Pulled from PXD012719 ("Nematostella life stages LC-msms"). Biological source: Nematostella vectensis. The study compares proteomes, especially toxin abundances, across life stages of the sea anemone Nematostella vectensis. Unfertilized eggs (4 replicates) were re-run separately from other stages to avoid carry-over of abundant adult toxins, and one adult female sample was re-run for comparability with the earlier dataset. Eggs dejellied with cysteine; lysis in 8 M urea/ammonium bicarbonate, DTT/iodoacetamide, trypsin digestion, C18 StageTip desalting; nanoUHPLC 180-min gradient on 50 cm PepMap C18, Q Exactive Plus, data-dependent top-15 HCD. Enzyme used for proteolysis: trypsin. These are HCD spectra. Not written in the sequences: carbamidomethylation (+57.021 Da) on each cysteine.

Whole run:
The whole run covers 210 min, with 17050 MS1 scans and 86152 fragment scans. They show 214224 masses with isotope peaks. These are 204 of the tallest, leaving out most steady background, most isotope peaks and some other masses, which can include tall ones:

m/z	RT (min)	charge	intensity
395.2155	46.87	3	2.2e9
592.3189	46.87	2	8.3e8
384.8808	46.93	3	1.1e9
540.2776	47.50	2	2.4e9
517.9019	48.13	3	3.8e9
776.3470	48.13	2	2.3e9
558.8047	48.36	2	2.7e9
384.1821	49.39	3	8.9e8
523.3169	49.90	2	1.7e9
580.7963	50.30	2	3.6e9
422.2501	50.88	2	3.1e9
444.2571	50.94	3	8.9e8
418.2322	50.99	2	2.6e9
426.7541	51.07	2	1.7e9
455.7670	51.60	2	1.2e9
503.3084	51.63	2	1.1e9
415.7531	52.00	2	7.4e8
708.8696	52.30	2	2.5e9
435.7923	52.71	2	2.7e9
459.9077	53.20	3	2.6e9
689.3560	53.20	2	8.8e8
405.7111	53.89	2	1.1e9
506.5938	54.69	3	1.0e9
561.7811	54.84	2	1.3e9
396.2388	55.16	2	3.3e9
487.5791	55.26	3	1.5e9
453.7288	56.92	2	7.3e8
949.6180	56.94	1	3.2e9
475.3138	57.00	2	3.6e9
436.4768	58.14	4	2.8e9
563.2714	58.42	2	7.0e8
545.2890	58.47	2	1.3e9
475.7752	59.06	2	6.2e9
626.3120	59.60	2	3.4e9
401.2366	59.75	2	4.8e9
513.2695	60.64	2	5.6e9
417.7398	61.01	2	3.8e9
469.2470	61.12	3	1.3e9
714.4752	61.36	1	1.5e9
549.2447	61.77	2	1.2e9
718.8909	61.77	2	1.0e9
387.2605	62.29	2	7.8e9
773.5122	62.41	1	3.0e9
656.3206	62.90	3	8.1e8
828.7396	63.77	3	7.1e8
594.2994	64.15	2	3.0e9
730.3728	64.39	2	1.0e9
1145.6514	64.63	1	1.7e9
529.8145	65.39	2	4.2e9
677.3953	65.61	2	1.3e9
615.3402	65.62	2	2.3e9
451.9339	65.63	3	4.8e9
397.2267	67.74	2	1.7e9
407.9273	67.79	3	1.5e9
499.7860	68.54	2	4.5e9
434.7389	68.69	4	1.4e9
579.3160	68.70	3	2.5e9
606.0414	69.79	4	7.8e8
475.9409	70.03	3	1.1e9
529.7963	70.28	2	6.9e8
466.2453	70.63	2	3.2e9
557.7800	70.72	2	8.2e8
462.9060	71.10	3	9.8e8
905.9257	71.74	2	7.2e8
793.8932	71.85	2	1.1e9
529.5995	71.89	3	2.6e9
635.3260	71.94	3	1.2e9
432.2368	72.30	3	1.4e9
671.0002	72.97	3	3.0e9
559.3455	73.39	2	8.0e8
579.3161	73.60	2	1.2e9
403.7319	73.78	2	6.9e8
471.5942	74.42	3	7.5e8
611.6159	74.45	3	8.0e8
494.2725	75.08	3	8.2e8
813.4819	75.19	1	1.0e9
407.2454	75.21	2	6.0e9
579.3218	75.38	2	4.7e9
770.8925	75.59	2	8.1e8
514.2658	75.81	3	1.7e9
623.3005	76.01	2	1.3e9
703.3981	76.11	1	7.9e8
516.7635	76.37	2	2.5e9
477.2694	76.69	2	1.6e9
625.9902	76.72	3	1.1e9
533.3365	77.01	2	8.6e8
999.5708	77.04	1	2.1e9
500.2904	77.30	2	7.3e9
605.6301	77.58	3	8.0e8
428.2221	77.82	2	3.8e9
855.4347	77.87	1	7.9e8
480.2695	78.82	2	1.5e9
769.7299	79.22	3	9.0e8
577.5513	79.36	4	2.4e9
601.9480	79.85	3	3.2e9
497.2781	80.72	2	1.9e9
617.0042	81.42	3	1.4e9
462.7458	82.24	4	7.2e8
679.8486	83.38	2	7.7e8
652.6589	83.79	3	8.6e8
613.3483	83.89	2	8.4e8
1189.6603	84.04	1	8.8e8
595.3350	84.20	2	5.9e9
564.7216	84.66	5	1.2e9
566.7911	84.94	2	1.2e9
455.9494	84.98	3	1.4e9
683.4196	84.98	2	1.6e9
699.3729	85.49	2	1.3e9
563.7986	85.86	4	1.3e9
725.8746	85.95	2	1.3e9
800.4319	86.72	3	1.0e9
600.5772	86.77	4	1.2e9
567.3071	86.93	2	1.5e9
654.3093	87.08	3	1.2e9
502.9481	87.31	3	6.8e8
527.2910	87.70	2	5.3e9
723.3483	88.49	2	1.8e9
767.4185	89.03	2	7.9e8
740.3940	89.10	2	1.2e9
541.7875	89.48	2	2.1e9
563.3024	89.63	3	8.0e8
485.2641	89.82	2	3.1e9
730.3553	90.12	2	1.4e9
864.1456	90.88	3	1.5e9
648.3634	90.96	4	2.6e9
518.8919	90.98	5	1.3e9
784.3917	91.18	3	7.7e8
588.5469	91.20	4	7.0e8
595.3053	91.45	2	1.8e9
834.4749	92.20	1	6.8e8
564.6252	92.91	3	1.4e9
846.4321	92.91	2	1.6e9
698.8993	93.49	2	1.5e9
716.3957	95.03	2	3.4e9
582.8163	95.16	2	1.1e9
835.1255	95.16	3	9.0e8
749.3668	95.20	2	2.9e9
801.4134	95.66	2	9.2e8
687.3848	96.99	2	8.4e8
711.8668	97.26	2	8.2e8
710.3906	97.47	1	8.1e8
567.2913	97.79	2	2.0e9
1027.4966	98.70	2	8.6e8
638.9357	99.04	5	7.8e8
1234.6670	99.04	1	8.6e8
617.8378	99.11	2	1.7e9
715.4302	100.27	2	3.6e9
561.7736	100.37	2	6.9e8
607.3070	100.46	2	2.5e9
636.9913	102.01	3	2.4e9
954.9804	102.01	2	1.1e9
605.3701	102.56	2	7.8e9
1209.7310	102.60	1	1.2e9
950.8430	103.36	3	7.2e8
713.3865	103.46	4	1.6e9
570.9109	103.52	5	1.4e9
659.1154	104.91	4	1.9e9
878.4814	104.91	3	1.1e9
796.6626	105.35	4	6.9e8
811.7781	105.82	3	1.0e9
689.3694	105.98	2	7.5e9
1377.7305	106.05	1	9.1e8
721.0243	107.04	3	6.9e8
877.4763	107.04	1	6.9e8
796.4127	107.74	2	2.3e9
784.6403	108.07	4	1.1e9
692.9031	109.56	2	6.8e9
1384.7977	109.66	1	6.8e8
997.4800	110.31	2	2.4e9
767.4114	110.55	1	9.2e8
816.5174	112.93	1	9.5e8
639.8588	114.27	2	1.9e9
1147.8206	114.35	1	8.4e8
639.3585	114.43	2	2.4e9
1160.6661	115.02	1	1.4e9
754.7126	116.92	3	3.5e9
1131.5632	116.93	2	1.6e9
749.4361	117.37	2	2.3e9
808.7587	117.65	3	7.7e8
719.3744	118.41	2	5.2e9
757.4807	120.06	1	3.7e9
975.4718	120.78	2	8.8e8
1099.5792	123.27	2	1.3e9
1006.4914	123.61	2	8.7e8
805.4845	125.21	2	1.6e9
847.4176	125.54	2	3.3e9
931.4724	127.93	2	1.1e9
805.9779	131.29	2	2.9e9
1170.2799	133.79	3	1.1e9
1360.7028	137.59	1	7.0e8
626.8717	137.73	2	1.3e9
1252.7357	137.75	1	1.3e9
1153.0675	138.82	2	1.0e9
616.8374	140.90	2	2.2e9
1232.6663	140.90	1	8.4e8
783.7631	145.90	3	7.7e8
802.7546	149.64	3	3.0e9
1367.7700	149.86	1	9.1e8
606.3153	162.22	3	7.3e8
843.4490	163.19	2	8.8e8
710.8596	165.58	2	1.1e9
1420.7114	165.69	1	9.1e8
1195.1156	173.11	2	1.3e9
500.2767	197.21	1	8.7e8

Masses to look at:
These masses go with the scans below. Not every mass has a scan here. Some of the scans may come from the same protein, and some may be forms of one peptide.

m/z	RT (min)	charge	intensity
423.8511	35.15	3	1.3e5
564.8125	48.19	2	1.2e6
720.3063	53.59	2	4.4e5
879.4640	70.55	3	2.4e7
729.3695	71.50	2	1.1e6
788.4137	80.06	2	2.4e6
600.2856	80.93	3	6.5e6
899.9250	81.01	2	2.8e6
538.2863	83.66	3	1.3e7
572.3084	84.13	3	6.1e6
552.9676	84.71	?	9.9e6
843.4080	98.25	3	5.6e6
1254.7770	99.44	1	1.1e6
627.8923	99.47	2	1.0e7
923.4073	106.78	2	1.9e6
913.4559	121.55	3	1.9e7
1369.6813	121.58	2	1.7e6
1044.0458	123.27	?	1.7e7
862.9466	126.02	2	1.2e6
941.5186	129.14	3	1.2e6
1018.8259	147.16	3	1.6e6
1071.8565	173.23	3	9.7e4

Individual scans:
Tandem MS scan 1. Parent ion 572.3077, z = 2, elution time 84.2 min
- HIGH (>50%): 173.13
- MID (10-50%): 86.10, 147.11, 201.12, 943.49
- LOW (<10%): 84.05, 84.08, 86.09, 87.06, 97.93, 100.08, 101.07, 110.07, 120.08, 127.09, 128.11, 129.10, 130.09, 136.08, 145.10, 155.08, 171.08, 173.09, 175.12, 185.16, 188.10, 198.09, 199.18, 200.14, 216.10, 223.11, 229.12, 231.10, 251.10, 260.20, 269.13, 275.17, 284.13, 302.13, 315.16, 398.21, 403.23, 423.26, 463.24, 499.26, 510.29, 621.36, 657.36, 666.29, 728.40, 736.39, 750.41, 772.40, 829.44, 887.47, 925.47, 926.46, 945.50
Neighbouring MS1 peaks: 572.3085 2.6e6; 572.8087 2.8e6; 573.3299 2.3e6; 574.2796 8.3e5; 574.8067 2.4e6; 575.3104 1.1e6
Top candidate: unidentified

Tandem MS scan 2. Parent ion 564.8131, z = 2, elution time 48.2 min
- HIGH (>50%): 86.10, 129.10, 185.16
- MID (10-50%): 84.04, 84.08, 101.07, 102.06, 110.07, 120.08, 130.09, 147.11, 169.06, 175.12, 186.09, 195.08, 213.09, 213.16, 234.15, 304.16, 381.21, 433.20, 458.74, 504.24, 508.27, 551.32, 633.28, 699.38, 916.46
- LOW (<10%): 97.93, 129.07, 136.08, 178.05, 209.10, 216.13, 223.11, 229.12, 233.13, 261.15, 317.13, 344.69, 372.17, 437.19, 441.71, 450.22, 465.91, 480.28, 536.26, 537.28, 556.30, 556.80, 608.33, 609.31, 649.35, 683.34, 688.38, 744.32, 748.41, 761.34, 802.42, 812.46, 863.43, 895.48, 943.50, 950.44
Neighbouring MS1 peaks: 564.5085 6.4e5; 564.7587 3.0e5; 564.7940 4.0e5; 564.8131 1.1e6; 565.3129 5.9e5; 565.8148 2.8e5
Top candidate: LVNNHAVFSK
Match confidence: confident, 99%
Assigned peaks: y(1) +K 147.11, y(2) +S 234.15, y(3) +F 381.21, y(4) +V 480.28, y(5) +A 551.32, y(6) +H 688.38, y(6)(2+) 344.69, y(7) +N 802.42, y(8) +N 916.46, y(8)(2+) 458.74, y(9)(2+) +V 508.27, b(2) +LV 213.16, b(6) 649.35, b(7) +V 748.41, b(8) +F 895.48, y(1)-H2O 129.10, y(1)-NH3 130.09, y(2)-H2O 216.13, y(8)-NH3(2+) 450.22, a(2) 185.16, int. HA 209.10, int. NNHA 437.19, imm. K-NH3 84.08, imm. L/I 86.10, imm. H 110.07, imm. F 120.08

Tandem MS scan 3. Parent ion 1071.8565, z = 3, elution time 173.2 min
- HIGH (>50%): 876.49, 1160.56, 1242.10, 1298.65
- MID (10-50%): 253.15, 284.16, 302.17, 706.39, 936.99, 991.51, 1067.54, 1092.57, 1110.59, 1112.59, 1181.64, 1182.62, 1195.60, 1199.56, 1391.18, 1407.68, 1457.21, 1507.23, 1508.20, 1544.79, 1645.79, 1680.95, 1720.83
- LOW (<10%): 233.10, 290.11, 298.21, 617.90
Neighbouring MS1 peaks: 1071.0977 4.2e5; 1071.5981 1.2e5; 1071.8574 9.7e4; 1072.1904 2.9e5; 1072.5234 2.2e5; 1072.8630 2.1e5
Top candidate: SITMGQLYGEFDLLTHEWTDGILSSMIR
Match confidence: probable, 90%
Assigned peaks: y(6) 706.39, y(8) +GI 876.49, y(9) +D 991.51, y(10) +T 1092.57, y(12) +EW 1407.68, y(14) +TH 1645.79, y(18)(2+) 1067.54, y(20)(2+) +GE 1160.56, y(21)(2+) +Y 1242.10, y(22)(2+) +L 1298.65, y(24)(2+) +GQ 1391.18, y(26)(2+) +TM 1507.23, b(3) +SIT 302.17, b(3)-H2O 284.16, int. TM 233.10, int. TMG 290.11

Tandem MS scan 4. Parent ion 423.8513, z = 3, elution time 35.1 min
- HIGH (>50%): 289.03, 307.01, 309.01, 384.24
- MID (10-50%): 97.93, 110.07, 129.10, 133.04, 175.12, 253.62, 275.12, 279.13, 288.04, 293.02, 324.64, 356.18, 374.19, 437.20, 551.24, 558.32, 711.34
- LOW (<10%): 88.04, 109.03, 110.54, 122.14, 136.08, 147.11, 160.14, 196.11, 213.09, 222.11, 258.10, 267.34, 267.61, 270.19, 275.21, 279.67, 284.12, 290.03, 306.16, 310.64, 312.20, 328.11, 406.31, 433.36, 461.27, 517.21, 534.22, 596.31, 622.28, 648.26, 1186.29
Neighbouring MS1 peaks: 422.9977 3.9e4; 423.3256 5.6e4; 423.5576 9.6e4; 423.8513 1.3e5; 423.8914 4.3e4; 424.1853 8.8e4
Top candidate: HHVCNANMMR
Match confidence: confident, 99%
Assigned peaks: y(1) +R 175.12, y(2) +M 306.16, y(3) +M 437.20, y(4) +N 551.24, y(5) +A 622.28, b(2) +HH 275.12, b(3) +V 374.19, b(4) +C 534.22, b(4)(2+) 267.61, b(5) +N 648.26, b(5)(2+) 324.64, b(3)-H2O 356.18, imm. H 110.07, imm. C(cam) 133.04
Apparently also in the isolation window: RLNPDDPADKK/3 at m/z 423.56, with y(1) 147.11, y(2) 275.21, b(3) 384.24, y(4) 461.27, y(5) 558.32, b(5) 596.31, b(6) 711.34

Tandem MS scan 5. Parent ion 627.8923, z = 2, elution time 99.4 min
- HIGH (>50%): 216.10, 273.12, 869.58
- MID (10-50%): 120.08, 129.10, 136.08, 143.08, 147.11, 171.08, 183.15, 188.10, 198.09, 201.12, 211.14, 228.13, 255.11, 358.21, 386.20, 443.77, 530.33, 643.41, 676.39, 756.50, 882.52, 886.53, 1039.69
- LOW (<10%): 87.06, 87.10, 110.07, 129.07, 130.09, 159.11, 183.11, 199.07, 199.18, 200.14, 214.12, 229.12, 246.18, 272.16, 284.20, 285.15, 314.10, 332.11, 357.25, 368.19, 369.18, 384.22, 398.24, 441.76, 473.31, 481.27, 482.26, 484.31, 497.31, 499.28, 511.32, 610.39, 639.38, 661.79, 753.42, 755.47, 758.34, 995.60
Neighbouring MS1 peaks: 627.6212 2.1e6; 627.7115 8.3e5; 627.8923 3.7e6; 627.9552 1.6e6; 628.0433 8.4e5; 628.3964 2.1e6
Top candidate: NTGIIILGGGLVK
Match confidence: confident, 99%
Assigned peaks: y(1) +K 147.11, y(2) +V 246.18, y(5) +GGL 473.31, y(6) +G 530.33, y(7) +L 643.41, y(8) +I 756.50, y(9) +I 869.58, y(11) +GI 1039.69, b(2) +NT 216.10, b(3) +G 273.12, b(4) +I 386.20, b(5) +I 499.28, y(1)-H2O 129.10, y(1)-NH3 130.09, b(2)-H2O 198.09, b(2)-NH3 199.07, b(3)-H2O 255.11, b(4)-H2O 368.19, b(4)-NH3 369.18, b(5)-H2O 481.27, b(5)-NH3 482.26, a(1) 87.06, a(2) 188.10, a(4) 358.21, int. LGG 228.13, int. TGI 272.16, int. GII 284.20, int. LGGG 285.15
Apparently also in the isolation window: KKGGIGNINIPILSDLTK/3 at m/z 627.71, with y(6) 676.39, b(9) 882.52, y(8) 886.53, b(10) 995.60

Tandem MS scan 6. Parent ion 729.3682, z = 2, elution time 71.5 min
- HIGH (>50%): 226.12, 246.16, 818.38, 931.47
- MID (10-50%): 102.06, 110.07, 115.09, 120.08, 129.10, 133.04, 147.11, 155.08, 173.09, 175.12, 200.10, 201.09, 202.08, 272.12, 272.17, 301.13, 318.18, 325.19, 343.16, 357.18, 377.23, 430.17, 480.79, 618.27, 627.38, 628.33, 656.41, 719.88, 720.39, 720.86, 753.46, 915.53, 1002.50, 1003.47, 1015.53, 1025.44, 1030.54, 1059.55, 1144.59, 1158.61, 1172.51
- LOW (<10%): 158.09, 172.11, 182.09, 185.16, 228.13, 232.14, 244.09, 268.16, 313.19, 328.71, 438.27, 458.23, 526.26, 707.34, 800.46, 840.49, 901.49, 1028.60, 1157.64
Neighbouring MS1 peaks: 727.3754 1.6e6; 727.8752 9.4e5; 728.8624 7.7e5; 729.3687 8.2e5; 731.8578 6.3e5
Top candidate: SNPQVISLCPDAR with an M+1 precursor
Match confidence: confident, 99%
Assigned peaks: y(1) +R 175.12, y(2) +A 246.16, y(4) +PD 458.23, y(5) +C 618.27, y(7) +SL 818.38, y(8) +I 931.47, y(9) +V 1030.54, y(11)(2+) +PQ 628.33, b(2) +SN 202.08, b(5) +PQV 526.26, y(1)-NH3 158.09, y(6)-H2O(2+) 357.18, int. PQV 325.19, int. PQVI 438.27, imm. C(cam) 133.04

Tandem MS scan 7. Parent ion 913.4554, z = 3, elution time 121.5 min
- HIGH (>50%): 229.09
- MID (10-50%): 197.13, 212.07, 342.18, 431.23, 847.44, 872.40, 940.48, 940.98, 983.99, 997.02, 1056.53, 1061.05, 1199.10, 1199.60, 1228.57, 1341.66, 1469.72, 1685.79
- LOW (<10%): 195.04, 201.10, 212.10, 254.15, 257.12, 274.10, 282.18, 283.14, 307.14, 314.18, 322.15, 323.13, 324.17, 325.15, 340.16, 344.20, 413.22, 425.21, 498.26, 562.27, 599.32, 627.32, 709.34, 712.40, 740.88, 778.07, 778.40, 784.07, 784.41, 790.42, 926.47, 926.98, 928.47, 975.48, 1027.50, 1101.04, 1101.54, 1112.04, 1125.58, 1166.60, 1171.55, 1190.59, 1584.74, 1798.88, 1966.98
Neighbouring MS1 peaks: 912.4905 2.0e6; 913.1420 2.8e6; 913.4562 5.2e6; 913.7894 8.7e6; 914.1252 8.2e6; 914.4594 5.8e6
Top candidate: NNIPVFSPAITDGAIGDAIYFHSYR
Match confidence: confident, 99%
Assigned peaks: y(3) +SYR 425.21, y(4) +H 562.27, y(5) +F 709.34, y(6) +Y 872.40, y(8) +AI 1056.53, y(9) +D 1171.55, y(10) +G 1228.57, y(11) +I 1341.66, y(13) +GA 1469.72, y(14) +D 1584.74, y(15) +T 1685.79, y(16) +I 1798.88, y(18) +PA 1966.98, y(18)(2+) 983.99, y(19)(2+) +S 1027.50, y(20)(2+) +F 1101.04, y(22)(2+) +PV 1199.10, b(2) +NN 229.09, b(3) +I 342.18, y(22)-NH3(2+) 1190.59, b(2)-NH3 212.07, b(3)-H2O 324.17, b(3)-NH3 325.15, a(2) 201.10, a(3) 314.18, int. PV 197.13, int. TDG 274.10, int. PAI 282.18, int. PVF 344.20, int. PVFS 431.23, int. PAITD 498.26, int. PVFSPA 599.32, y(20)(2+) isotope 1101.54, y(22)(2+) isotope 1199.60

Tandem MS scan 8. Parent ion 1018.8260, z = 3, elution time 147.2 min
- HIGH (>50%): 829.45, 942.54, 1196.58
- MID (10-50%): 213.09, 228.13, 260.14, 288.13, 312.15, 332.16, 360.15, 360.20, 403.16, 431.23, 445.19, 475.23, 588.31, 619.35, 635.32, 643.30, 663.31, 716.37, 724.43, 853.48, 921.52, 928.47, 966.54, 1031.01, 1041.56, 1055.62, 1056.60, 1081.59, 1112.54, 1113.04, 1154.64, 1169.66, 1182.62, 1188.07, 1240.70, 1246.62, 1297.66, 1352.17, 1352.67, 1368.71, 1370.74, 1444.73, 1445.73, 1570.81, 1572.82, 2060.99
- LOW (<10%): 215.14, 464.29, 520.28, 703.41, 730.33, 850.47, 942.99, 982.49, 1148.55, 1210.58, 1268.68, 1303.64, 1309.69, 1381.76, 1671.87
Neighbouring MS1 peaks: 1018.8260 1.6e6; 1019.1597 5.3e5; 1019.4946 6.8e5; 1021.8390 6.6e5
Top candidate: GFFPDVPAYPFDEKFDNFAFNSLLTR
Match confidence: confident, 99%
Assigned peaks: y(6) 703.41, y(7) +F 850.47, y(8) +A 921.52, y(10) +NF 1182.62, y(11) +D 1297.66, y(12) +F 1444.73, y(13) +K 1572.82, y(16)(2+) +FDE 982.49, y(17) +P 2060.99, y(17)(2+) 1031.01, y(18)(2+) +Y 1112.54, y(20)(2+) +PA 1196.58, y(22)(2+) +DV 1303.64, y(23)(2+) +P 1352.17, b(6) 663.31, y(20)-NH3(2+) 1188.07, a(6) 635.32, int. PDV 312.15, int. PAY 332.16, int. FPD 360.15, int. VPAY 431.23, y(18)(2+) isotope 1113.04, y(23)(2+) isotope 1352.67, y(12) isotope 1445.73

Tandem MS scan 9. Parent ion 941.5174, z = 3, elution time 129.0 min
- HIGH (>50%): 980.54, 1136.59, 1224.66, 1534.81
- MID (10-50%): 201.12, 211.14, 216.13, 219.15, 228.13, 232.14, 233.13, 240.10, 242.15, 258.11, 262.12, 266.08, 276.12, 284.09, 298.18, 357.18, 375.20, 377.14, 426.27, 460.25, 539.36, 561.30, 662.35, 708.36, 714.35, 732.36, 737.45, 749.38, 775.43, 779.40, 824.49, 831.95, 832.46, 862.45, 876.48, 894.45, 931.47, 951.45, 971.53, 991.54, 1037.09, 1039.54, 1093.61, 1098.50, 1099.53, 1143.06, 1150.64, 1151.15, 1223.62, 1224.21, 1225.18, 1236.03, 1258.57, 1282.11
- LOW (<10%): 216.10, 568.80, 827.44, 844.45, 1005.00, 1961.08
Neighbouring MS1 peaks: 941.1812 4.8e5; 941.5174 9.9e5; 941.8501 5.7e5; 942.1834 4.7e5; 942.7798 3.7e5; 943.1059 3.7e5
Top candidate: SSTVFNLLPLSKPTLSPYTLTTLDGR with an M+1 precursor
Match confidence: confident, 99%
Assigned peaks: y(2) +GR 232.14, y(4) +LD 460.25, y(5) +T 561.30, y(6) +T 662.35, y(7) +L 775.43, y(8) +T 876.48, y(9) +Y 1039.54, y(10) +P 1136.59, y(10)(2+) 568.80, y(11) +S 1223.62, y(14) +PTL 1534.81, y(15)(2+) +K 831.95, y(18)(2+) +PLS 980.54, y(19)(2+) +L 1037.09, y(20)(2+) +L 1093.61, y(21)(2+) +N 1150.64, b(3) +SST 276.12, b(7) 749.38, b(8) +L 862.45, y(18)-H2O(2+) 971.53, b(3)-H2O 258.11, b(4)-H2O 357.18, b(7)-NH3 732.36, b(8)-H2O 844.45, int. TV 201.12, int. LP 211.14, int. SK 216.13, int. NL 228.13, int. FN 262.12, int. PLS 298.18, int. PLSK 426.27, y(15)(2+) isotope 832.46

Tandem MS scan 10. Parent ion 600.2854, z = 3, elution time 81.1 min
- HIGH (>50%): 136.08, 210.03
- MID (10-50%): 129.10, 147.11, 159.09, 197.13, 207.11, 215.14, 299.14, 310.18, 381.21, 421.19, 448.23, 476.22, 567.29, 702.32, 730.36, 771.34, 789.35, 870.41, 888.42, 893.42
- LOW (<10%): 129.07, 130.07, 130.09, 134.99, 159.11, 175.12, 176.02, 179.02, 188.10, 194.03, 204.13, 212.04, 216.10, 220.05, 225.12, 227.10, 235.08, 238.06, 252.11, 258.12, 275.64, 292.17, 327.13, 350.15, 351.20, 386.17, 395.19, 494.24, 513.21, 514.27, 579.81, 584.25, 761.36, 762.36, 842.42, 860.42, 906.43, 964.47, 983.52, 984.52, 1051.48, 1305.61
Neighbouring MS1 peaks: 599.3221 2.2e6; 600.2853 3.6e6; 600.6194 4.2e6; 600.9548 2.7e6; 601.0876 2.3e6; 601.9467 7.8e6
Top candidate: EINHPESVYYWAYK
Match confidence: confident, 99%
Assigned peaks: y(1) +K 147.11, y(2) +Y 310.18, y(3) +A 381.21, y(4) +W 567.29, y(5) +Y 730.36, y(6) +Y 893.42, y(10) 1305.61, b(4) 494.24, b(8) 906.43, y(1)-H2O 129.10, y(1)-NH3 130.09, y(2)-H2O 292.17, y(4)-NH3(2+) 275.64, b(2)-H2O 225.12, b(4)-H2O 476.22, b(6)-H2O 702.32, b(7)-H2O 789.35, b(8)-H2O 888.42, b(9)-H2O 1051.48, a(2) 215.14, int. PE 227.10, int. NH 252.11, int. WA 258.12, int. YY-CO 299.14, int. YY 327.13, int. YW 350.15, int. YWA 421.19, int. YYW 513.21, int. YYWA 584.25, imm. Y 136.08, imm. W 159.09

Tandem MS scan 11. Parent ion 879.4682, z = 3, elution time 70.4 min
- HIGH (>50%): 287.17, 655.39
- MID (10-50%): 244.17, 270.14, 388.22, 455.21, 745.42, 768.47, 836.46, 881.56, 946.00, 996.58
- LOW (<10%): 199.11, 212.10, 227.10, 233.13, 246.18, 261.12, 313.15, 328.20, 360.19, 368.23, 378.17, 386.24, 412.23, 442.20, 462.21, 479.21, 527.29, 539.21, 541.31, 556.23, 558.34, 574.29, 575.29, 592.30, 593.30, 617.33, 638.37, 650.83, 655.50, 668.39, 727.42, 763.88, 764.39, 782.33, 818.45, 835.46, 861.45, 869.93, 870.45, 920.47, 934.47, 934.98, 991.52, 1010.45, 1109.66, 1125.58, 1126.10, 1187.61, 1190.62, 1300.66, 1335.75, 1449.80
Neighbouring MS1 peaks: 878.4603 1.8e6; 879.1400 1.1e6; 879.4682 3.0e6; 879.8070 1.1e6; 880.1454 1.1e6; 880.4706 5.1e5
Top candidate: KKEPYVPNTENPELDILPTGRPK with an M+1 precursor
Match confidence: probable, 90%
Assigned peaks: y(2) +PK 244.17, y(5) +TGR 558.34, y(6) +P 655.39, y(6)(2+) 328.20, y(7) +L 768.47, y(8) +I 881.56, y(9) +D 996.58, y(10) +L 1109.66, y(12)(2+) +PE 668.39, y(13) +N 1449.80, y(17)(2+) 946.00, y(20)(2+) +PYV 1125.58, b(3) +KKE 386.24, b(6) +PYV 745.42, b(11) 1300.66, b(11)(2+) 650.83, b(13)(2+) +PE 763.88, b(16)(2+) +LDI 934.47, y(5)-NH3 541.31, y(6)-NH3 638.37, b(3)-H2O 368.23, b(6)-H2O 727.42, b(21)-H2O(2+) 1187.61, int. PT 199.11, int. PN 212.10, int. EP 227.10, int. PY-CO 233.13, int. PY 261.12, int. PNT 313.15, int. PYV 360.19, int. PTGR 412.23, int. PNTE 442.20, int. PELD 455.21, int. PNTEN 556.23, b(13)(2+) isotope 764.39

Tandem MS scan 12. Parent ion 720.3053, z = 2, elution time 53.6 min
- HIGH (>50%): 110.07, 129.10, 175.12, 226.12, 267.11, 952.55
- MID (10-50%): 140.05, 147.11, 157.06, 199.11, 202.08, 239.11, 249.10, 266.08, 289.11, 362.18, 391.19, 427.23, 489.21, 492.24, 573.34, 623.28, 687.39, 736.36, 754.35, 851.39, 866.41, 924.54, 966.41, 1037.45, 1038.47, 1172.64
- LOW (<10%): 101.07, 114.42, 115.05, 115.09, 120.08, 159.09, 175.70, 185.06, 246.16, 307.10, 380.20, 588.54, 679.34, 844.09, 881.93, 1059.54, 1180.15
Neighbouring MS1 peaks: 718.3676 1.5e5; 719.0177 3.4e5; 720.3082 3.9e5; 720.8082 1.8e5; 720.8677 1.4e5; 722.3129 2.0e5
Top candidate: SNSNADDLMTTDR
Match confidence: confident, 99%
Assigned peaks: y(1) +R 175.12, y(3) +TD 391.19, y(4) +T 492.24, y(5) +M 623.28, y(6) +L 736.36, y(7) +D 851.39, y(8) +D 966.41, y(9) +A 1037.45, b(2) +SN 202.08, b(3) +S 289.11, b(2)-NH3 185.06

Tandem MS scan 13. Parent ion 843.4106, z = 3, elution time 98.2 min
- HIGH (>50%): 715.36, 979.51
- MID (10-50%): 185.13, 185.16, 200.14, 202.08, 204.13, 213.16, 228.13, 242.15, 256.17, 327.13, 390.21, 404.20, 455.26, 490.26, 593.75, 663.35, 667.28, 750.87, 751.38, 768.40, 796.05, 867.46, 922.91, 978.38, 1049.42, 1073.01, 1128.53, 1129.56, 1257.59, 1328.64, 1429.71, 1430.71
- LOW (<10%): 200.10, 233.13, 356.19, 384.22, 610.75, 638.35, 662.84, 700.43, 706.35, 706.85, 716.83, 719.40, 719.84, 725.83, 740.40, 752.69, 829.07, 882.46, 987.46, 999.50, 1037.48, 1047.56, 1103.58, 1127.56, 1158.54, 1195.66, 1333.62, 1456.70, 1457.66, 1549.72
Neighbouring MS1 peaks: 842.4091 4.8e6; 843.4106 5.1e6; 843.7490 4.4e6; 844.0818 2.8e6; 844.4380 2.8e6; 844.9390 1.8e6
Top candidate: LVFLCDREESNSVPYSLESVGK
Match confidence: probable, 90%
Assigned peaks: y(2) +GK 204.13, y(7) 719.40, y(8) +Y 882.46, y(9) +P 979.51, y(9)(2+) 490.26, y(20)(2+) 1158.54, b(2) +LV 213.16, b(12)(2+) 725.83, b(13) +V 1549.72, b(12)-H2O(2+) 716.83, a(2) 185.16

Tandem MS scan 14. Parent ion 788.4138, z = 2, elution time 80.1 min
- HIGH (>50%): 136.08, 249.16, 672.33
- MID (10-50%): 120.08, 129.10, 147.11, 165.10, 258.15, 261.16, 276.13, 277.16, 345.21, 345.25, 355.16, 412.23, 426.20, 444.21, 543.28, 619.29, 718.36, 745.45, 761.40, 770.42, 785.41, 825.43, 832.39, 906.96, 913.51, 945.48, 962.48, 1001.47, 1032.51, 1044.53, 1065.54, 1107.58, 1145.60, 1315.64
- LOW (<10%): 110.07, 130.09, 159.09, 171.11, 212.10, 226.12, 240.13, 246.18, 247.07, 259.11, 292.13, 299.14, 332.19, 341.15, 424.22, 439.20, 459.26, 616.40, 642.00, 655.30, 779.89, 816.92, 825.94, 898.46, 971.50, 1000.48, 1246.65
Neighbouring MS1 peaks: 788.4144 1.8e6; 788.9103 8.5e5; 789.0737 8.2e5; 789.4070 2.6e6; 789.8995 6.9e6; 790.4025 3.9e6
Top candidate: LGSATLSLNVCNPTK with an M+1 precursor
Match confidence: confident, 99%
Assigned peaks: y(1) +K 147.11, y(3) +PT 345.21, y(4) +N 459.26, y(5) +C 619.29, y(6) +V 718.36, y(7) +N 832.39, y(8) +L 945.48, y(9) +S 1032.51, y(10) +L 1145.60, y(11) +T 1246.65, b(2) +LG 171.11, b(3) +S 258.15, y(1)-H2O 129.10, y(1)-NH3 130.09, b(3)-H2O 240.13

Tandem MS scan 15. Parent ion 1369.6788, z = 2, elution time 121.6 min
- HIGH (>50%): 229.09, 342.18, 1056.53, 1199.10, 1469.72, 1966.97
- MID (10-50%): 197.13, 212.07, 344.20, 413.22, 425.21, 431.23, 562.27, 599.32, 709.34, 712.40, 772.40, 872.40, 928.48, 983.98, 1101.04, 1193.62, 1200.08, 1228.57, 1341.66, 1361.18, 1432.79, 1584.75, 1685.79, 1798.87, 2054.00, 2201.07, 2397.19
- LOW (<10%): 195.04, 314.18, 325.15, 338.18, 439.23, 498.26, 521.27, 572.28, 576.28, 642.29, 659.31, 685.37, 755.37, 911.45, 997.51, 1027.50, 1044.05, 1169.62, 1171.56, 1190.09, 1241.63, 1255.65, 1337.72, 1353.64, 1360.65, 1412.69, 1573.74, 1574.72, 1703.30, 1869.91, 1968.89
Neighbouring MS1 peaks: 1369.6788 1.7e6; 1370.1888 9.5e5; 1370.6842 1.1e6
The same neutral mass as scan 7, in a different charge state and at about the same time. Recurring here: that scan's y(14), y(15), y(16), y(18), y(18)(2+), y(19)(2+), y(20)(2+) and y(22)(2+).
Top candidate: NNIPVFSPAITDGAIGDAIYFHSYR
Match confidence: confident, 99%
Assigned peaks: y(2) +YR 338.18, y(3) +S 425.21, y(4) +H 562.27, y(5) +F 709.34, y(6) +Y 872.40, y(8) +AI 1056.53, y(9) +D 1171.56, y(10) +G 1228.57, y(11) +I 1341.66, y(12) +A 1412.69, y(13) +G 1469.72, y(14) +D 1584.75, y(15) +T 1685.79, y(16) +I 1798.87, y(17) +A 1869.91, y(18) +P 1966.97, y(18)(2+) 983.98, y(19) +S 2054.00, y(19)(2+) 1027.50, y(20) +F 2201.07, y(20)(2+) 1101.04, y(22) +PV 2397.19, y(22)(2+) 1199.10, y(23)(2+) +I 1255.65, b(2) +NN 229.09, b(3) +I 342.18, b(4) +P 439.23, b(6) +VF 685.37, b(7) +S 772.40, y(22)-H2O(2+) 1190.09, b(2)-NH3 212.07, b(3)-NH3 325.15, b(5)-NH3 521.27, b(7)-NH3 755.37, a(3) 314.18, parent-NH3(2+) 1361.18, int. PV 197.13, int. PVF 344.20, int. PVFS 431.23, int. PAITD 498.26, int. PVFSPA 599.32

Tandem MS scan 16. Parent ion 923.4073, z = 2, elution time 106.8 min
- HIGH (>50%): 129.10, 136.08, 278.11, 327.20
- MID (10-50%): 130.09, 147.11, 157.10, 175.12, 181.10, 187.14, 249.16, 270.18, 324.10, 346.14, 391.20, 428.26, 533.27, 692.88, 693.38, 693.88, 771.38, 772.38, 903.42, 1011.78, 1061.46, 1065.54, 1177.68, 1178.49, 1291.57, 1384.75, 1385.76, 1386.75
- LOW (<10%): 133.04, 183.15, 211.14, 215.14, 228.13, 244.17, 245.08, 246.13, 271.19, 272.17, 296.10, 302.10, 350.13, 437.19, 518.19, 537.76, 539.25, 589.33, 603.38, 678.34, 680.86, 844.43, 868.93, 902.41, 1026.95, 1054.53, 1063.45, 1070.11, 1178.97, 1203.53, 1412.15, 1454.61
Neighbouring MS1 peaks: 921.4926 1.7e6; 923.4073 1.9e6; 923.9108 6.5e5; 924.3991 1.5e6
Top candidate: YNLYIDCMPMDGVPR with an M+2 precursor
Match confidence: probable, 90%
Assigned peaks: y(1) +R 175.12, y(2) +P 272.17, y(4) +GV 428.26, y(7) +PMD 771.38, y(8) +M 902.41, b(2) +YN 278.11, b(3) +L 391.20, imm. C(cam) 133.04, imm. Y 136.08, y(7) isotope 772.38, y(8) isotope 903.42

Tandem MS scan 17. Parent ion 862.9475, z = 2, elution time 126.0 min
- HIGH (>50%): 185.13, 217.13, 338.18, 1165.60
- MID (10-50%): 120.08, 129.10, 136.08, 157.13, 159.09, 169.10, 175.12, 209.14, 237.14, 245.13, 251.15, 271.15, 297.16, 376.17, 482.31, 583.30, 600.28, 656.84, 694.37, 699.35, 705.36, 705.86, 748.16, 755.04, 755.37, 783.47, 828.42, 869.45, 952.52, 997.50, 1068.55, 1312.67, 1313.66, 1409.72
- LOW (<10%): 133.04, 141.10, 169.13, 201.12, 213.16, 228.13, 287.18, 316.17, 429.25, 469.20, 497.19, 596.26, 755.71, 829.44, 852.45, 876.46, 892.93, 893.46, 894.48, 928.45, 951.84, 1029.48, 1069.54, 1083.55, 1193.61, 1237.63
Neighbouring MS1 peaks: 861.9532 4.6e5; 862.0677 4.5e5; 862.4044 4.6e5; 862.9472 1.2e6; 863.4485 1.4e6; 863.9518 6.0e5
Top candidate: IAMPFPAQGLVFDYR
Match confidence: confident, 99%
Assigned peaks: y(1) +R 175.12, y(2) +Y 338.18, y(4) +FD 600.28, y(5) +V 699.35, y(7) +GL 869.45, y(8) +Q 997.50, y(9) +A 1068.55, y(10) +P 1165.60, y(10)(2+) 583.30, y(11) +F 1312.67, y(11)(2+) 656.84, y(12) +P 1409.72, y(12)(2+) 705.36, b(2) +IA 185.13, b(3) +M 316.17, a(2) 157.13, int. PA-CO 141.10, int. PA 169.10, int. LV 213.16, int. PF-CO 217.13, int. PF 245.13, int. PAQ 297.16, int. MPF 376.17, imm. F 120.08, imm. Y 136.08, y(12)(2+) isotope 705.86

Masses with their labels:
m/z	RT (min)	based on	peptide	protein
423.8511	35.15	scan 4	HHVCNANMMR	deoxyhypusine synthase (A7SNR4)
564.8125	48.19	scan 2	LVNNHAVFSK	deoxyhypusine synthase (A7SNR4)
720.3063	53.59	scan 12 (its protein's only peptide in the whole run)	SNSNADDLMTTDR	FGFR1 oncogene partner (FOP) N-terminal dimerisation domain-containing protein (A7SD82) (rests on one peptide)
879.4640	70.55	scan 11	KKEPYVPNTENPELDILPTGRPK with an M+1 precursor	deoxyhypusine synthase (A7SNR4)
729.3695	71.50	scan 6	SNPQVISLCPDAR with an M+1 precursor	Dynein heavy chain 1, axonemal (A7S0X9)
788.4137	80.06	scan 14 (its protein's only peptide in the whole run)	LGSATLSLNVCNPTK with an M+1 precursor	MRH domain-containing protein (A7RPB2) (rests on one peptide)
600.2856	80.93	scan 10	EINHPESVYYWAYK	deoxyhypusine synthase (A7SNR4)
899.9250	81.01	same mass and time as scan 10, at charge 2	EINHPESVYYWAYK	deoxyhypusine synthase (A7SNR4)
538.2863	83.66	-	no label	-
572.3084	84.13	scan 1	no label	-
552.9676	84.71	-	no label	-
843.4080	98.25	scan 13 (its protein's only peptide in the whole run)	LVFLCDREESNSVPYSLESVGK	MRH domain-containing protein (A7RPB2) (rests on one peptide)
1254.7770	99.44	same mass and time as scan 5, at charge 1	NTGIIILGGGLVK	deoxyhypusine synthase (A7SNR4)
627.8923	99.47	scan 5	NTGIIILGGGLVK	deoxyhypusine synthase (A7SNR4)
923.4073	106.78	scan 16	YNLYIDCMPMDGVPR with an M+2 precursor	Dynein heavy chain 1, axonemal (A7S0X9)
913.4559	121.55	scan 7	NNIPVFSPAITDGAIGDAIYFHSYR	deoxyhypusine synthase (A7SNR4)
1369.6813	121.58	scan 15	NNIPVFSPAITDGAIGDAIYFHSYR	deoxyhypusine synthase (A7SNR4)
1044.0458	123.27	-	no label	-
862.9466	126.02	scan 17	IAMPFPAQGLVFDYR	Dynein heavy chain 1, axonemal (A7S0X9)
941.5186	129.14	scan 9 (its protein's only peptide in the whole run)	SSTVFNLLPLSKPTLSPYTLTTLDGR with an M+1 precursor	MRH domain-containing protein (A7RPB2) (rests on one peptide)
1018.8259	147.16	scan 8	GFFPDVPAYPFDEKFDNFAFNSLLTR	Dynein heavy chain 1, axonemal (A7S0X9)
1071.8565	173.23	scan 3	SITMGQLYGEFDLLTHEWTDGILSSMIR	Dynein heavy chain 1, axonemal (A7S0X9)

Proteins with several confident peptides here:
- Scans 2, 4, 5, 7, 10, 11 and 15: 6 peptides of deoxyhypusine synthase (NEMVEDRAFT_v1g172583, A7SNR4). These scans cover residues 72-94, 213-251 and 265-297 of its 366 residues.
- Scans 3, 6, 8, 16 and 17: 5 peptides of Dynein heavy chain 1, axonemal (NEMVEDRAFT_v1g60046, A7S0X9). These scans cover residues 307-321, 398-423, 1200-1212, 1821-1848 and 2003-2017 of its 2033 residues.
- Scans 9, 13 and 14: 3 peptides of MRH domain-containing protein (NEMVEDRAFT_v1g200061, A7RPB2). These scans cover residues 972-997, 1287-1301 and 1939-1960 of its 2285 residues.